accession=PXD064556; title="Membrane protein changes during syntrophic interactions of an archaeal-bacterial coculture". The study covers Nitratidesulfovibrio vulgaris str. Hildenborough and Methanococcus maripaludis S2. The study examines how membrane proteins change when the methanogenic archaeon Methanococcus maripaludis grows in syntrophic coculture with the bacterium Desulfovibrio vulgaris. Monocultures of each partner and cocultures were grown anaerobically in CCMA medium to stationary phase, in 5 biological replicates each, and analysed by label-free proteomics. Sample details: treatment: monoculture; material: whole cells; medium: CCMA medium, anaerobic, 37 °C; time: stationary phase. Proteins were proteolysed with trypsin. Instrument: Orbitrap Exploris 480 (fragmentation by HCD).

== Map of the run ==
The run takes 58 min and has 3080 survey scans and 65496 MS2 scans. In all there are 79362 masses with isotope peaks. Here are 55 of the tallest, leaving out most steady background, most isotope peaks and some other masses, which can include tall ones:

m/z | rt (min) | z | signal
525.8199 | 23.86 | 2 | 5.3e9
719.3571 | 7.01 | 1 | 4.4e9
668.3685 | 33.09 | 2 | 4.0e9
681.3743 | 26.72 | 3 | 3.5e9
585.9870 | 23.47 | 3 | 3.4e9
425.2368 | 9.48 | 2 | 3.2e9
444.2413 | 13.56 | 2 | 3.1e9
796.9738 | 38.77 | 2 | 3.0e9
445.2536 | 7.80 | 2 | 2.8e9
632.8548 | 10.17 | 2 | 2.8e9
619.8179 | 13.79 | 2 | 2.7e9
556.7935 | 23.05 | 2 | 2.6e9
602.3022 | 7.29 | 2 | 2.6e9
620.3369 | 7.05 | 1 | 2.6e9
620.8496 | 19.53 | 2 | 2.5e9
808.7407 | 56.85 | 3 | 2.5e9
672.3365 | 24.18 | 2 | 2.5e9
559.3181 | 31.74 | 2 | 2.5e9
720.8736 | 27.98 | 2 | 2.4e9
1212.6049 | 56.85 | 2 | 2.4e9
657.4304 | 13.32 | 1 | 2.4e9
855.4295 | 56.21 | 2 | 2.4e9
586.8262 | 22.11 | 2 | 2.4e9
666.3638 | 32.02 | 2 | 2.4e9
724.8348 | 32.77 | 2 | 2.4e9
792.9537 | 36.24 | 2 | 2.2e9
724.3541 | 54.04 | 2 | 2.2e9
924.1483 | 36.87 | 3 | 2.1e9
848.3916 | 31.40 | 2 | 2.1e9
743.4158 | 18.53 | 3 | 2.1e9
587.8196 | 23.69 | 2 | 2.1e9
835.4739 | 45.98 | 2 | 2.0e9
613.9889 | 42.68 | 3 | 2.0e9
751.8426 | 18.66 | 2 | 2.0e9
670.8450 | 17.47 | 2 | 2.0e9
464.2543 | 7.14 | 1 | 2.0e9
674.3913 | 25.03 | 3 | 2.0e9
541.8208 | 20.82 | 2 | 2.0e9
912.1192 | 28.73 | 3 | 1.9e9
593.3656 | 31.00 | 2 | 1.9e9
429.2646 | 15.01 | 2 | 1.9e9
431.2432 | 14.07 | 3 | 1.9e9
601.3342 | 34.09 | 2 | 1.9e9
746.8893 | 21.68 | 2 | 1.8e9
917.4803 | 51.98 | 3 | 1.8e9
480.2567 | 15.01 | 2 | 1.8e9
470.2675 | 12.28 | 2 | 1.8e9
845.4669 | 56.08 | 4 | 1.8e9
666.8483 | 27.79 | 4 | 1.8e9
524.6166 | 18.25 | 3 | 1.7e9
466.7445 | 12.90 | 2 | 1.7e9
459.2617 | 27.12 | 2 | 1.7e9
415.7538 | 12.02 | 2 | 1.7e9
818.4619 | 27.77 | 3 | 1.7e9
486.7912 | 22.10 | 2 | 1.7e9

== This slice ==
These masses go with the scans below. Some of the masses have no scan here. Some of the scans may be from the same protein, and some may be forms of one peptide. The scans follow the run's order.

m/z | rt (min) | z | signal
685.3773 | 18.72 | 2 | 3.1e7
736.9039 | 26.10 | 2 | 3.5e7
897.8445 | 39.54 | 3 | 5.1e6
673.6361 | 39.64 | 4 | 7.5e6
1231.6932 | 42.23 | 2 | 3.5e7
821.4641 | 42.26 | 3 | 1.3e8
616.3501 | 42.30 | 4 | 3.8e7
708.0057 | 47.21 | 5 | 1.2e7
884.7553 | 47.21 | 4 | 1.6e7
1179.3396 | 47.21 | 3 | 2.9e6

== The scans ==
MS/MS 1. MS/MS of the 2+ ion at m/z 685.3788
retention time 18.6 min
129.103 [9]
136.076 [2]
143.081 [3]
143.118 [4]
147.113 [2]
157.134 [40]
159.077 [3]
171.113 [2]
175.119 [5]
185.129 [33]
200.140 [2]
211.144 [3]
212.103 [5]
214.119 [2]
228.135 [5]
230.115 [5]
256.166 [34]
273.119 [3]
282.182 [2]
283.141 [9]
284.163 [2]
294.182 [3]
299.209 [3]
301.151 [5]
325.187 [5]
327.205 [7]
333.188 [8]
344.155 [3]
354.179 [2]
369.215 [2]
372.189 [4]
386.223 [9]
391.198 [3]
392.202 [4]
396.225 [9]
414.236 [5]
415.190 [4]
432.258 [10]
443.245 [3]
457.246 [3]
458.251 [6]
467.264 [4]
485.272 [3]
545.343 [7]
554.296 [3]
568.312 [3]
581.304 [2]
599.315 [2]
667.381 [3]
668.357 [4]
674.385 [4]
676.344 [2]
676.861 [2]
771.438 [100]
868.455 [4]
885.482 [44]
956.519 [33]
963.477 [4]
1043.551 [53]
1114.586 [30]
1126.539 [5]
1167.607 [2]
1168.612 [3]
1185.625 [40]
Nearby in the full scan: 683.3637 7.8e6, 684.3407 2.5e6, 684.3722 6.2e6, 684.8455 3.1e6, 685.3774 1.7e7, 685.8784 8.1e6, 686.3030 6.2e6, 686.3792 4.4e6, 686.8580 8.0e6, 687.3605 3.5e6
Plausible peptides:
- AIAASANPEIVSAR (confidence 0.99)
Source protein: Large ribosomal subunit protein uL4 (rpl4, P60846)
Peak annotations: 143.081: internal-AA, 157.134: a2, 159.077: internal-AS, 175.119: y1, 185.129: b2, 212.103: internal-NP, 230.115: internal-AAS, 256.166: b3, 273.119: internal-SAN, 283.141: internal-ANP, 299.209: a4, 301.151: internal-AASA, 327.205: b4, 333.188: y3, 344.155: internal-ASAN, 386.223: y7++, 396.225: b5-H2O, 414.236: b5, 432.258: y4, 443.245: y8++, 467.264: b6-H2O, 485.272: b6, 545.343: y5, 581.304: b7-H2O, 599.315: b7, 674.385: y6, 676.861: precursor-NH3++, 771.438: y7, 868.455: y8-NH3, 885.482: y8, 956.519: y9, 1043.551: y10, 1114.586: y11, 1167.607: y12-H2O, 1168.612: y12-H2O isotope, 1185.625: y12

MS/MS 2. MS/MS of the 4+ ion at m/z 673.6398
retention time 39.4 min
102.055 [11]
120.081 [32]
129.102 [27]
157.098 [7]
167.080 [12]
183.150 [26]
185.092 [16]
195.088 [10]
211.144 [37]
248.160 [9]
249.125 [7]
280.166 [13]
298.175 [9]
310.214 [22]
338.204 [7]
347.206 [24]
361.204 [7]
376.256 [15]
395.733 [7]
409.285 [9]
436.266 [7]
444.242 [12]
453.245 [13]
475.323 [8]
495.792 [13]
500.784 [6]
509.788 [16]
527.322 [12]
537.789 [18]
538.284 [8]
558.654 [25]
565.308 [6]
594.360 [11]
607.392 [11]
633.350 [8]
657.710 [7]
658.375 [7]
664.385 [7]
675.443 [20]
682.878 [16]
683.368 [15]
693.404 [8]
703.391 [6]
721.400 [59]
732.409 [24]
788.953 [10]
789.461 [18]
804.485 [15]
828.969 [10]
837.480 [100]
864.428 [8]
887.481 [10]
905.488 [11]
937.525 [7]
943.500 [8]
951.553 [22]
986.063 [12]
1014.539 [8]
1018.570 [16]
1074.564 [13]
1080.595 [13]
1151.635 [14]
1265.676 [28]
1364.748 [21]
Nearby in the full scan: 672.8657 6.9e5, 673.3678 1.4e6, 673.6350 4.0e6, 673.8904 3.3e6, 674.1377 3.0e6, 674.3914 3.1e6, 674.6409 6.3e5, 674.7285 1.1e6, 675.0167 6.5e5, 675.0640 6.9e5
Plausible peptides:
- GHKIEGVPSLPLVVNAEFESLVKTK (confidence 0.90)
Source protein: Large ribosomal subunit protein uL4 (rpl4, P60846)
Peak annotations: 102.055: immonium E, 120.081: immonium F, 129.102: y1-H2O, 157.098: internal-GV, 167.080: internal-PS-H2O, 183.150: internal-LP-CO, 185.092: internal-PS, 195.088: b2, 211.144: internal-LP, 248.160: y2, 280.166: internal-PSL-H2O, 298.175: internal-PSL, 310.214: internal-PLV, 361.204: b7++, 376.256: y3, 409.285: internal-PLVV, 436.266: b4, 444.242: b9-H2O++, 453.245: b9++, 475.323: y4, 500.784: b10-H2O++, 509.788: b10++, 558.654: y15+++, 565.308: b5, 594.360: internal-PLVVNA, 657.710: y18+++, 664.385: b13++, 675.443: y6, 682.878: y12++, 693.404: a7, 703.391: b7-H2O, 721.400: b7, 732.409: y13++, 788.953: y14++, 789.461: y14++ isotope, 804.485: y7, 828.969: y15-NH3++, 837.480: y15++, 887.481: b9-H2O, 905.488: b9, 937.525: y17++, 951.553: y8, 986.063: y18++, 1018.570: b10, 1080.595: y9, 1151.635: y10, 1265.676: y11, 1364.748: y12

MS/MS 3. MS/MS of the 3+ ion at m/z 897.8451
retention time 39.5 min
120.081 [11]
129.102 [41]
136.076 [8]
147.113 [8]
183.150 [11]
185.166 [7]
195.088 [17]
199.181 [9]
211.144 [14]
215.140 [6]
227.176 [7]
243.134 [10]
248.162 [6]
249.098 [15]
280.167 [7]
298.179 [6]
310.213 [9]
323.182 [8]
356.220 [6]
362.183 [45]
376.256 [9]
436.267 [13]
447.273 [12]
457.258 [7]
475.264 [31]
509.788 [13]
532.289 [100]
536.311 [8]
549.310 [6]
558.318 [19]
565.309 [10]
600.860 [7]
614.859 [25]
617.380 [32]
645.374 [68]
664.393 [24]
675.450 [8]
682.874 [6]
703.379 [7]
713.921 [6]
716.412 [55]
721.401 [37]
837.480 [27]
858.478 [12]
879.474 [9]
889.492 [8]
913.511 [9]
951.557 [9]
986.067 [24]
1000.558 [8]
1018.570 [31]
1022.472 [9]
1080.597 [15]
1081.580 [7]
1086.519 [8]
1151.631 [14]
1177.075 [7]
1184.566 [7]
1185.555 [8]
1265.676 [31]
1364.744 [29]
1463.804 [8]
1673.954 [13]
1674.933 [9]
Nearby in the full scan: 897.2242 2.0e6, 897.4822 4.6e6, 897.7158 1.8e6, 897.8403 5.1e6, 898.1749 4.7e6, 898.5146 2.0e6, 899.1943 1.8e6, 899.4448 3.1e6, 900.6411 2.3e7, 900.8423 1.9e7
Same neutral mass as scan 2, at another charge and at about the same time. Shared peaks include scan 2's y8, y9, y10, y11, y12, y12++, y15++ and y18++.
Plausible peptides:
- GHKIEGVPSLPLVVNAEFESLVKTK (confidence 0.99)
Source protein: Large ribosomal subunit protein uL4 (rpl4, P60846)
Peak annotations: 120.081: immonium F, 129.102: y1-H2O, 147.113: y1, 183.150: internal-LP-CO, 195.088: b2, 211.144: internal-LP, 215.140: internal-IE-CO, 243.134: internal-IE, 248.162: y2, 280.167: internal-PSL-H2O, 298.179: internal-PSL, 310.213: internal-PLV, 323.182: b3, 376.256: y3, 436.267: b4, 509.788: b10++, 532.289: y9-NH3++, 549.310: b11-H2O++, 558.318: b11++, 565.309: b5, 614.859: b12++, 664.393: b13++, 675.450: y6, 682.874: y12++, 713.921: b14++, 721.401: b7, 837.480: y15++, 951.557: y8, 986.067: y18++, 1000.558: b10-H2O, 1018.570: b10, 1080.597: y9, 1151.631: y10, 1265.676: y11, 1364.744: y12, 1463.804: y13, 1673.954: y15

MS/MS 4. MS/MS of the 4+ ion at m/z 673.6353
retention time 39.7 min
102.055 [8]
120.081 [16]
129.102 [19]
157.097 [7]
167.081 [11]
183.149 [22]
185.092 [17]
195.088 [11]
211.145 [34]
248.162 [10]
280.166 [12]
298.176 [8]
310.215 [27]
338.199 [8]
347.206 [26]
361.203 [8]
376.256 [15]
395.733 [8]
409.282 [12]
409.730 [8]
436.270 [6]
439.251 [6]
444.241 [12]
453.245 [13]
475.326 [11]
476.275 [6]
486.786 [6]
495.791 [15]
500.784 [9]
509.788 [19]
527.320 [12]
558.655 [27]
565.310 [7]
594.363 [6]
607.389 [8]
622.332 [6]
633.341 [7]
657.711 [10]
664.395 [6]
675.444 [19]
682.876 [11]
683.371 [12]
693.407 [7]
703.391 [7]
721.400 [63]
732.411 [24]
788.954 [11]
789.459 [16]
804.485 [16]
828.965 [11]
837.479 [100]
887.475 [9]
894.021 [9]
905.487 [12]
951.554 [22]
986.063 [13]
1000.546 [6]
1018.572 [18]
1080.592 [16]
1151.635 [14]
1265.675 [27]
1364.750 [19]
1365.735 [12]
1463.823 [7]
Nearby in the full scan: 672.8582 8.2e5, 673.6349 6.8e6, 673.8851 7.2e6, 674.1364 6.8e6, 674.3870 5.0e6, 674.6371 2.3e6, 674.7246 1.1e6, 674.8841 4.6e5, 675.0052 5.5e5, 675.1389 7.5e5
The same neutral mass as scan 3, in a different charge state and at about the same time. Shared peaks include that scan's y9, y10, y11, y12, y12++, y13, y15++ and y18++.
Plausible peptides:
- GHKIEGVPSLPLVVNAEFESLVKTK (confidence 0.99)
Source protein: Large ribosomal subunit protein uL4 (rpl4, P60846)
Peak annotations: 102.055: immonium E, 120.081: immonium F, 129.102: y1-H2O, 157.097: internal-GV, 167.081: internal-PS-H2O, 183.149: internal-LP-CO, 185.092: internal-PS, 195.088: b2, 211.145: internal-LP, 248.162: y2, 280.166: internal-PSL-H2O, 298.176: internal-PSL, 310.215: internal-PLV, 361.203: b7++, 376.256: y3, 409.282: internal-PLVV, 409.730: b8++, 436.270: b4, 444.241: b9-H2O++, 453.245: b9++, 475.326: y4, 476.275: y8++, 500.784: b10-H2O++, 509.788: b10++, 558.655: y15+++, 565.310: b5, 594.363: internal-PLVVNA, 622.332: b6, 633.341: y11++, 657.711: y18+++, 664.395: b13++, 675.444: y6, 682.876: y12++, 693.407: a7, 703.391: b7-H2O, 721.400: b7, 732.411: y13++, 788.954: y14++, 789.459: y14++ isotope, 804.485: y7, 828.965: y15-NH3++, 837.479: y15++, 887.475: b9-H2O, 894.021: y16++, 905.487: b9, 951.554: y8, 986.063: y18++, 1018.572: b10, 1080.592: y9, 1151.635: y10, 1265.675: y11, 1364.750: y12, 1463.823: y13

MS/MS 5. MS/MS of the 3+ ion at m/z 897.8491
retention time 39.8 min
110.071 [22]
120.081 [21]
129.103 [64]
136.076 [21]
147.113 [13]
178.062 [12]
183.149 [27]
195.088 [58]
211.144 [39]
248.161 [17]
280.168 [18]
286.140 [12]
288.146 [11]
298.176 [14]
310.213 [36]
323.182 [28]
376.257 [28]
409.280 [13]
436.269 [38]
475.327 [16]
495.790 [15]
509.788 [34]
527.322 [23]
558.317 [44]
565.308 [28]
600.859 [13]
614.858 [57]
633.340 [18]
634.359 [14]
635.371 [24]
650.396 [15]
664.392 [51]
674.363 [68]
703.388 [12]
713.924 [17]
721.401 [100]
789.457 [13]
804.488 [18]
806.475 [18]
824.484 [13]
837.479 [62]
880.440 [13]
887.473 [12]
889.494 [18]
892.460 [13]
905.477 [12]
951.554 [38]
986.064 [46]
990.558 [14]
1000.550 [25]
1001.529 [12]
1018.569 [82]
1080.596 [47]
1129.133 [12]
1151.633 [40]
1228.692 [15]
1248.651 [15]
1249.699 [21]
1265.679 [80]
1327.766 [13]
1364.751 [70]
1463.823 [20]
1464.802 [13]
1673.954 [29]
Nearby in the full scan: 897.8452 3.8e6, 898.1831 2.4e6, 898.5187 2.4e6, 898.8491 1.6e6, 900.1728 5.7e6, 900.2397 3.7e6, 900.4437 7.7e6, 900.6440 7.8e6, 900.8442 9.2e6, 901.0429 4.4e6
Same neutral mass as scan 2, in a different charge state and at about the same time. Recurring here: scan 2's y7, y8, y9, y10, y11, y12, y15++ and y18++.
Plausible peptides:
- GHKIEGVPSLPLVVNAEFESLVKTK (confidence 0.99)
Source protein: Large ribosomal subunit protein uL4 (rpl4, P60846)
Peak annotations: 110.071: immonium H, 120.081: immonium F, 129.103: y1-H2O, 147.113: y1, 183.149: internal-LP-CO, 195.088: b2, 211.144: internal-LP, 248.161: y2, 280.168: internal-PSL-H2O, 286.140: internal-EGV, 298.176: internal-PSL, 310.213: internal-PLV, 323.182: b3, 376.257: y3, 409.280: internal-PLVV, 436.269: b4, 475.327: y4, 509.788: b10++, 558.317: b11++, 565.308: b5, 614.858: b12++, 633.340: y11++, 664.392: b13++, 674.363: y12-NH3++, 703.388: b7-H2O, 713.924: b14++, 721.401: b7, 804.488: y7, 806.475: b16++, 837.479: y15++, 887.473: b9-H2O, 905.477: b9, 951.554: y8, 986.064: y18++, 1000.550: b10-H2O, 1018.569: b10, 1080.596: y9, 1151.633: y10, 1228.692: b12, 1248.651: y11-NH3, 1265.679: y11, 1327.766: b13, 1364.751: y12, 1463.823: y13, 1673.954: y15

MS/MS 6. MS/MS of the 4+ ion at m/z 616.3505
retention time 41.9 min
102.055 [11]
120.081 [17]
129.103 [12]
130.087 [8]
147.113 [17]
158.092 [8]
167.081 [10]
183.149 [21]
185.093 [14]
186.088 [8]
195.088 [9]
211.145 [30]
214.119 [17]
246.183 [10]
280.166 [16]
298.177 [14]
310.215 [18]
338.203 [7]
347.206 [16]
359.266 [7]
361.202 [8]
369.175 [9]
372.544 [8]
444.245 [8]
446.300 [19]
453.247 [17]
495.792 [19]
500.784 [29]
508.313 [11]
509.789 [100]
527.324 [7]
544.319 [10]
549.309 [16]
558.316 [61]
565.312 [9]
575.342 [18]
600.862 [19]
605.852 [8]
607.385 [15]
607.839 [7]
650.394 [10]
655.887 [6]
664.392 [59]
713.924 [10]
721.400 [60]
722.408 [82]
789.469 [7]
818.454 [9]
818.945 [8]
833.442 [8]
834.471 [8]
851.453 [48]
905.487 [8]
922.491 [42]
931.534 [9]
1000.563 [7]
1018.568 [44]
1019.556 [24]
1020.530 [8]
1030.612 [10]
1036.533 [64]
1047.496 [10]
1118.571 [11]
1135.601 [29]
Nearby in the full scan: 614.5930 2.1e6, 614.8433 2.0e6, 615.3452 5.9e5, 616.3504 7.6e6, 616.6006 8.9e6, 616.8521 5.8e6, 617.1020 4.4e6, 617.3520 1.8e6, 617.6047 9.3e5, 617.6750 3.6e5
Against scan 4, the neutral mass is about 229.14 Da lighter. Recurring here: scan 4's b5, b7, b7++, b9, b9++, b10, b10++ and b13++. Shifted by that mass: scan 4's y3 to 147.113 (y1 here), y4 to 246.183 (y2 here), y6 to 446.300 (y4 here), y7 to 575.342 (y5 here), y8 to 722.408 (y6 here).
Plausible peptides:
- GHKIEGVPSLPLVVNAEFESLVK (confidence 0.99)
Source protein: Large ribosomal subunit protein uL4 (rpl4, P60846)
Peak annotations: 102.055: immonium E, 120.081: immonium F, 129.103: y1-H2O, 130.087: y1-NH3, 147.113: y1, 158.092: internal-NA-CO, 167.081: internal-PS-H2O, 183.149: internal-LP-CO, 185.093: internal-PS, 186.088: internal-NA, 195.088: b2, 211.145: internal-LP, 214.119: internal-VN, 246.183: y2, 280.166: internal-PSL-H2O, 298.177: internal-PSL, 310.215: internal-PLV, 359.266: y3, 361.202: b7++, 372.544: b11+++, 444.245: b9-H2O++, 446.300: y4, 453.247: b9++, 500.784: b10-H2O++, 508.313: internal-PSLPL, 509.789: b10++, 549.309: b11-H2O++, 558.316: b11++, 565.312: b5, 575.342: y5, 605.852: b12-H2O++, 607.385: internal-PSLPLV, 664.392: b13++, 713.924: b14++, 721.400: b7, 722.408: y6, 818.454: b8, 833.442: y7-H2O, 851.453: y7, 905.487: b9, 922.491: y8, 1000.563: b10-H2O, 1018.568: b10, 1036.533: y9, 1118.571: y10-NH3, 1135.601: y10

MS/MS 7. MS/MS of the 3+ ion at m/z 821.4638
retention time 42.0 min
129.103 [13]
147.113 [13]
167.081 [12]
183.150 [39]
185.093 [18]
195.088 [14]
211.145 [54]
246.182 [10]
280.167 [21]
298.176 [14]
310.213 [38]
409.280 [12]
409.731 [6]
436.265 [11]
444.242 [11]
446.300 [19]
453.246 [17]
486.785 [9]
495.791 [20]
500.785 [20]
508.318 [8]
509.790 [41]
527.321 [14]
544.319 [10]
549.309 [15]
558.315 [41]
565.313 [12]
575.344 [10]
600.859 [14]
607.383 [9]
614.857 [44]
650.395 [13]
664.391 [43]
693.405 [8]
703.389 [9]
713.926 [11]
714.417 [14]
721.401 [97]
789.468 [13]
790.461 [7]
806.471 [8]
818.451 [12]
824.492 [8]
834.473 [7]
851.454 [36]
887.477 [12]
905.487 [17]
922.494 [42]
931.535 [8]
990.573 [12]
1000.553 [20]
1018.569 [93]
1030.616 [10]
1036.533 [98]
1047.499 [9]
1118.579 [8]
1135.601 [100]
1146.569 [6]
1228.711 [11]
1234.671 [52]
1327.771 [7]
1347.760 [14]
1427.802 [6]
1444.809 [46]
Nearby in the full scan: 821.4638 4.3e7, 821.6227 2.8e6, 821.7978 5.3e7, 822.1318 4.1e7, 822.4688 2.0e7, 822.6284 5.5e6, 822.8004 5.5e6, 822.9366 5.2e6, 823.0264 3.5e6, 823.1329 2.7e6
The same neutral mass as scan 6, at another charge and at about the same time. Recurring here: that scan's y1, y2, y4, y5, y7, y8, y9 and y10.
Plausible peptides:
- GHKIEGVPSLPLVVNAEFESLVK (confidence 0.99)
Source protein: Large ribosomal subunit protein uL4 (rpl4, P60846)
Peak annotations: 129.103: y1-H2O, 147.113: y1, 167.081: internal-PS-H2O, 183.150: internal-LP-CO, 185.093: internal-PS, 195.088: b2, 211.145: internal-LP, 246.182: y2, 280.167: internal-PSL-H2O, 298.176: internal-PSL, 310.213: internal-PLV, 409.280: internal-PLVV, 409.731: b8++, 436.265: b4, 444.242: b9-H2O++, 446.300: y4, 453.246: b9++, 500.785: b10-H2O++, 508.318: internal-PSLPL, 509.790: b10++, 549.309: b11-H2O++, 558.315: b11++, 565.313: b5, 575.344: y5, 607.383: internal-PSLPLV, 614.857: b12++, 664.391: b13++, 693.405: a7, 703.389: b7-H2O, 713.926: b14++, 721.401: b7, 790.461: a8, 806.471: b16++, 818.451: b8, 851.454: y7, 887.477: b9-H2O, 905.487: b9, 922.494: y8, 990.573: a10, 1000.553: b10-H2O, 1018.569: b10, 1036.533: y9, 1118.579: y10-NH3, 1135.601: y10, 1228.711: b12, 1234.671: y11, 1327.771: b13, 1347.760: y12, 1444.809: y13

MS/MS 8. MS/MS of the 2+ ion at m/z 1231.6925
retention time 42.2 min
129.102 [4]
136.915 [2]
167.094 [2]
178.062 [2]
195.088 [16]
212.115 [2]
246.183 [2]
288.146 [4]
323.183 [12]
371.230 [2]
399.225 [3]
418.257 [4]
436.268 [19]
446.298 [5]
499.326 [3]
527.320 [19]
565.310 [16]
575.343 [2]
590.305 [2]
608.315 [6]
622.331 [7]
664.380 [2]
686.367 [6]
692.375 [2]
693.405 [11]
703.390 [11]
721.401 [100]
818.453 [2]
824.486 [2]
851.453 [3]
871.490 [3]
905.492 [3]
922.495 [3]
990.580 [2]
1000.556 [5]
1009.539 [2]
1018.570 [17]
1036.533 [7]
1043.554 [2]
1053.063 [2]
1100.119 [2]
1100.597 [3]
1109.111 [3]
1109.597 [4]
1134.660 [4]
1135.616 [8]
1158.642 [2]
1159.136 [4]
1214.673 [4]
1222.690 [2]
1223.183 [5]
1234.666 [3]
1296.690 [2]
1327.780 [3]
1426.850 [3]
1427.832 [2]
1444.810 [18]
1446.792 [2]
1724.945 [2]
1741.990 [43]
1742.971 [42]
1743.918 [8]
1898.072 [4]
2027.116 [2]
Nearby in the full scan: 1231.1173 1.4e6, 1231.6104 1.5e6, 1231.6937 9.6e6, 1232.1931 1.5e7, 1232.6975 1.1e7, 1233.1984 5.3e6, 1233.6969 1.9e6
Same neutral mass as scan 7, at another charge and at about the same time. Shared peaks include scan 7's y4, y5, y7, y8, y9, y10, y11 and y13.
Plausible peptides:
- GHKIEGVPSLPLVVNAEFESLVK (confidence 0.99)
Source protein: Large ribosomal subunit protein uL4 (rpl4, P60846)
Peak annotations: 129.102: y1-H2O, 167.094: a2, 195.088: b2, 246.183: y2, 323.183: b3, 371.230: internal-KIE, 399.225: internal-IEGV, 418.257: b4-H2O, 436.268: b4, 446.298: y4, 565.310: b5, 575.343: y5, 622.331: b6, 693.405: a7, 703.390: b7-H2O, 721.401: b7, 818.453: b8, 851.453: y7, 871.490: y16++, 905.492: b9, 922.495: y8, 990.580: a10, 1000.556: b10-H2O, 1018.570: b10, 1036.533: y9, 1043.554: b20-H2O++, 1100.597: b21-NH3++, 1109.111: b21++, 1134.660: y21++, 1135.616: y10, 1158.642: b22++, 1159.136: b22++ isotope, 1222.690: precursor-H2O++, 1223.183: precursor-NH3++, 1234.666: y11, 1327.780: b13, 1426.850: b14, 1444.810: y13, 1724.945: y16-NH3, 1741.990: y16, 1898.072: y18, 2027.116: y19

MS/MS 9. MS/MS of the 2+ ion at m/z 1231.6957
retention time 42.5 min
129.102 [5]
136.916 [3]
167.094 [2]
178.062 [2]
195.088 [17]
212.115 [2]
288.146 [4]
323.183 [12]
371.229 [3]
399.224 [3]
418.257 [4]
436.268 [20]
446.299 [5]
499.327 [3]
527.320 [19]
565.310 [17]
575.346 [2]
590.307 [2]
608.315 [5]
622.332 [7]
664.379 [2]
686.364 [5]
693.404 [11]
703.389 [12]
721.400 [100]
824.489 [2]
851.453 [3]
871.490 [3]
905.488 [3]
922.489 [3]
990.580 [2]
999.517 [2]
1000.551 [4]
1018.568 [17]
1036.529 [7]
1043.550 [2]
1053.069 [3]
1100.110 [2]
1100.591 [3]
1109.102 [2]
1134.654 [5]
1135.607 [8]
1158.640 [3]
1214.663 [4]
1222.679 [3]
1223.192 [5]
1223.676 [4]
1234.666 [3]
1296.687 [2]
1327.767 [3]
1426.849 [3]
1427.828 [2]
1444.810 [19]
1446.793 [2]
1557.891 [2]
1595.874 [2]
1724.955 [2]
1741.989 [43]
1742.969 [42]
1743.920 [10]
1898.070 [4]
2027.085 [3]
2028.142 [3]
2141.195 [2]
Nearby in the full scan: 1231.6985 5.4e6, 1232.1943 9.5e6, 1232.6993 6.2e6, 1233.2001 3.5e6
Same neutral mass as scan 6, in a different charge state. Shared peaks include that scan's b9, b10, y4, y5, y7, y8, y9 and y10.
Plausible peptides:
- GHKIEGVPSLPLVVNAEFESLVK (confidence 0.99)
Source protein: Large ribosomal subunit protein uL4 (rpl4, P60846)
Peak annotations: 129.102: y1-H2O, 167.094: a2, 195.088: b2, 323.183: b3, 371.229: internal-KIE, 399.224: internal-IEGV, 418.257: b4-H2O, 436.268: b4, 446.299: y4, 565.310: b5, 575.346: y5, 622.332: b6, 693.404: a7, 703.389: b7-H2O, 721.400: b7, 851.453: y7, 871.490: y16++, 905.488: b9, 922.489: y8, 990.580: a10, 1000.551: b10-H2O, 1018.568: b10, 1036.529: y9, 1043.550: b20-H2O++, 1100.110: b21-H2O++, 1100.591: b21-NH3++, 1109.102: b21++, 1134.654: y21++, 1135.607: y10, 1158.640: b22++, 1222.679: precursor-H2O++, 1223.192: precursor-NH3++, 1234.666: y11, 1327.767: b13, 1426.849: b14, 1444.810: y13, 1557.891: y14, 1724.955: y16-NH3, 1741.989: y16, 1898.070: y18, 2027.085: y19

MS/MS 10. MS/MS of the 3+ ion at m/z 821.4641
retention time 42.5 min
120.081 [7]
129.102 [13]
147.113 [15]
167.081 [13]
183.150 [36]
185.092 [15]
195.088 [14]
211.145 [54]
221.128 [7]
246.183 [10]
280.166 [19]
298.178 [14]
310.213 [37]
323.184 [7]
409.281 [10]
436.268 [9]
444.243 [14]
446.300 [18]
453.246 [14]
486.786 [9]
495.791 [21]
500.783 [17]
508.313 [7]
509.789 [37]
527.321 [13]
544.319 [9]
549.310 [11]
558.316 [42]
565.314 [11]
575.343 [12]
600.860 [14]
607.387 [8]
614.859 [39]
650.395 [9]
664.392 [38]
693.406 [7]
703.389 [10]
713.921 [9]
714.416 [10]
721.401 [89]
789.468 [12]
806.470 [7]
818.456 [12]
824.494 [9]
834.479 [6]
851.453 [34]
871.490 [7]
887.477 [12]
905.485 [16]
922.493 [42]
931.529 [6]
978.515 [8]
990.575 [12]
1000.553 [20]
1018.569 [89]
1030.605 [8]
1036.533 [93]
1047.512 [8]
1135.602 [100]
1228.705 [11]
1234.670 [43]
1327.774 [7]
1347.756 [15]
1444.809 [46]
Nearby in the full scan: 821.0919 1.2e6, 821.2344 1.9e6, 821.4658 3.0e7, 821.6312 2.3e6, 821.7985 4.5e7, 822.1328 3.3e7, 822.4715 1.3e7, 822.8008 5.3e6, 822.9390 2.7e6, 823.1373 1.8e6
The same neutral mass as scan 8, in a different charge state and at about the same time. Recurring here: scan 8's y5, y7, y8, y9, y10, y11, y13 and y16++.
Plausible peptides:
- GHKIEGVPSLPLVVNAEFESLVK (confidence 0.99)
Source protein: Large ribosomal subunit protein uL4 (rpl4, P60846)
Peak annotations: 120.081: immonium F, 129.102: y1-H2O, 147.113: y1, 167.081: internal-PS-H2O, 183.150: internal-LP-CO, 185.092: internal-PS, 195.088: b2, 211.145: internal-LP, 246.183: y2, 280.166: internal-PSL-H2O, 298.178: internal-PSL, 310.213: internal-PLV, 323.184: b3, 409.281: internal-PLVV, 436.268: b4, 444.243: b9-H2O++, 446.300: y4, 453.246: b9++, 500.783: b10-H2O++, 508.313: internal-PSLPL, 509.789: b10++, 549.310: b11-H2O++, 558.316: b11++, 565.314: b5, 575.343: y5, 607.387: internal-PSLPLV, 614.859: b12++, 664.392: b13++, 693.406: a7, 703.389: b7-H2O, 713.921: b14++, 714.416: b14++ isotope, 721.401: b7, 806.470: b16++, 818.456: b8, 851.453: y7, 871.490: y16++, 887.477: b9-H2O, 905.485: b9, 922.493: y8, 990.575: a10, 1000.553: b10-H2O, 1018.569: b10, 1036.533: y9, 1135.602: y10, 1228.705: b12, 1234.670: y11, 1327.774: b13, 1347.756: y12, 1444.809: y13

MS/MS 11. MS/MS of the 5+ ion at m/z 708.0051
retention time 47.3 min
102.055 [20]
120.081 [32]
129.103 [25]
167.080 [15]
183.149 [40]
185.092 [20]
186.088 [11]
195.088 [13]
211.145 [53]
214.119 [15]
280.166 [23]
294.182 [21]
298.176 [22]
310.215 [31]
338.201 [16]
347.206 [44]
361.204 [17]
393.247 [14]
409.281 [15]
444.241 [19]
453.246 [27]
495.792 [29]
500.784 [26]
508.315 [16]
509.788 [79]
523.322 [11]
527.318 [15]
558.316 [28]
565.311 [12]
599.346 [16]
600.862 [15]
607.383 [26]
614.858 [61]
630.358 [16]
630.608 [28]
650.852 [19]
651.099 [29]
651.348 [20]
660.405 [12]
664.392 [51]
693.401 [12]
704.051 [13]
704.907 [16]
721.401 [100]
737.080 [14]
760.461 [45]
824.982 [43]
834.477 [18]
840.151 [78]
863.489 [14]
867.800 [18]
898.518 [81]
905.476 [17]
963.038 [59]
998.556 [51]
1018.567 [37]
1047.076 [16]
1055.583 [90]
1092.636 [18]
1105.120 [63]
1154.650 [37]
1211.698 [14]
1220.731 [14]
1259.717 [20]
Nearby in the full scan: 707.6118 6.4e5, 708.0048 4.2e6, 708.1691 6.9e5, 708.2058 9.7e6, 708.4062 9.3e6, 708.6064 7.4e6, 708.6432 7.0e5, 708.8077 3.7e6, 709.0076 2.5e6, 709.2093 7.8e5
Relative to scan 2, this peptide measures about 844.46 Da heavier. Shared peaks include scan 2's b5, b7, b7++, b9, b9++, b10, b10++ and b13++. Shifted by that mass, divided by the ion's charge: scan 2's y2 to 1092.636 (y9 here), y3 to 1220.731 (y10 here), y12++ to 1105.120 (y19++ here), y13++ to 1154.650 (y20++ here), y15++ to 1259.717 (y22++ here).
Plausible peptides:
- GHKIEGVPSLPLVVNAEFESLVKTKEVLEVFK (confidence 0.99)
Source protein: Large ribosomal subunit protein uL4 (rpl4, P60846)
Peak annotations: 102.055: immonium E, 120.081: immonium F, 129.103: y1-H2O, 183.149: internal-LP-CO, 185.092: internal-PS, 186.088: internal-NA, 195.088: b2, 211.145: internal-LP, 214.119: internal-VN, 280.166: internal-PSL-H2O, 294.182: y2, 298.176: internal-PSL, 310.215: internal-PLV, 361.204: b7++, 393.247: y3, 409.281: internal-PLVV, 444.241: b9-H2O++, 453.246: b9++, 500.784: b10-H2O++, 508.315: internal-PSLPL, 509.788: b10++, 523.322: internal-PLVVN, 558.316: b11++, 565.311: b5, 599.346: y15+++, 607.383: internal-PSLPLV, 614.858: b12++, 660.405: y11++, 664.392: b13++, 704.051: y18+++, 721.401: b7, 737.080: y19+++, 760.461: y13++, 824.982: y14++, 840.151: y22+++, 863.489: y7, 898.518: y15++, 905.476: b9, 963.038: y16++, 998.556: y17++, 1018.567: b10, 1047.076: y18-NH3++, 1055.583: y18++, 1092.636: y9, 1105.120: y19++, 1154.650: y20++, 1220.731: y10, 1259.717: y22++

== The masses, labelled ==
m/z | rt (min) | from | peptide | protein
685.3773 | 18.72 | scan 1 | AIAASANPEIVSAR | rpl4
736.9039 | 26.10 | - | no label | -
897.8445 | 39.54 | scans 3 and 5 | GHKIEGVPSLPLVVNAEFESLVKTK | rpl4
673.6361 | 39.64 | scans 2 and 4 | GHKIEGVPSLPLVVNAEFESLVKTK | rpl4
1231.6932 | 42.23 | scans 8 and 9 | GHKIEGVPSLPLVVNAEFESLVK | rpl4
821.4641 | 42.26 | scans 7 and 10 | GHKIEGVPSLPLVVNAEFESLVK | rpl4
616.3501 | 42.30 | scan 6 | GHKIEGVPSLPLVVNAEFESLVK | rpl4
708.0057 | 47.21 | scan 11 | GHKIEGVPSLPLVVNAEFESLVKTKEVLEVFK | rpl4
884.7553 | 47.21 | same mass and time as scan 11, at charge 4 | GHKIEGVPSLPLVVNAEFESLVKTKEVLEVFK | rpl4
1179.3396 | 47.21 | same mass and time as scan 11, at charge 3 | GHKIEGVPSLPLVVNAEFESLVKTKEVLEVFK | rpl4

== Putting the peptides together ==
- Scans 1, 2, 3, 4, 5, 6, 7, 8, 9, 10 and 11: 4 peptides of Large ribosomal subunit protein uL4 (rpl4, P60846). These scans cover residues 115-160 of its 252 residues.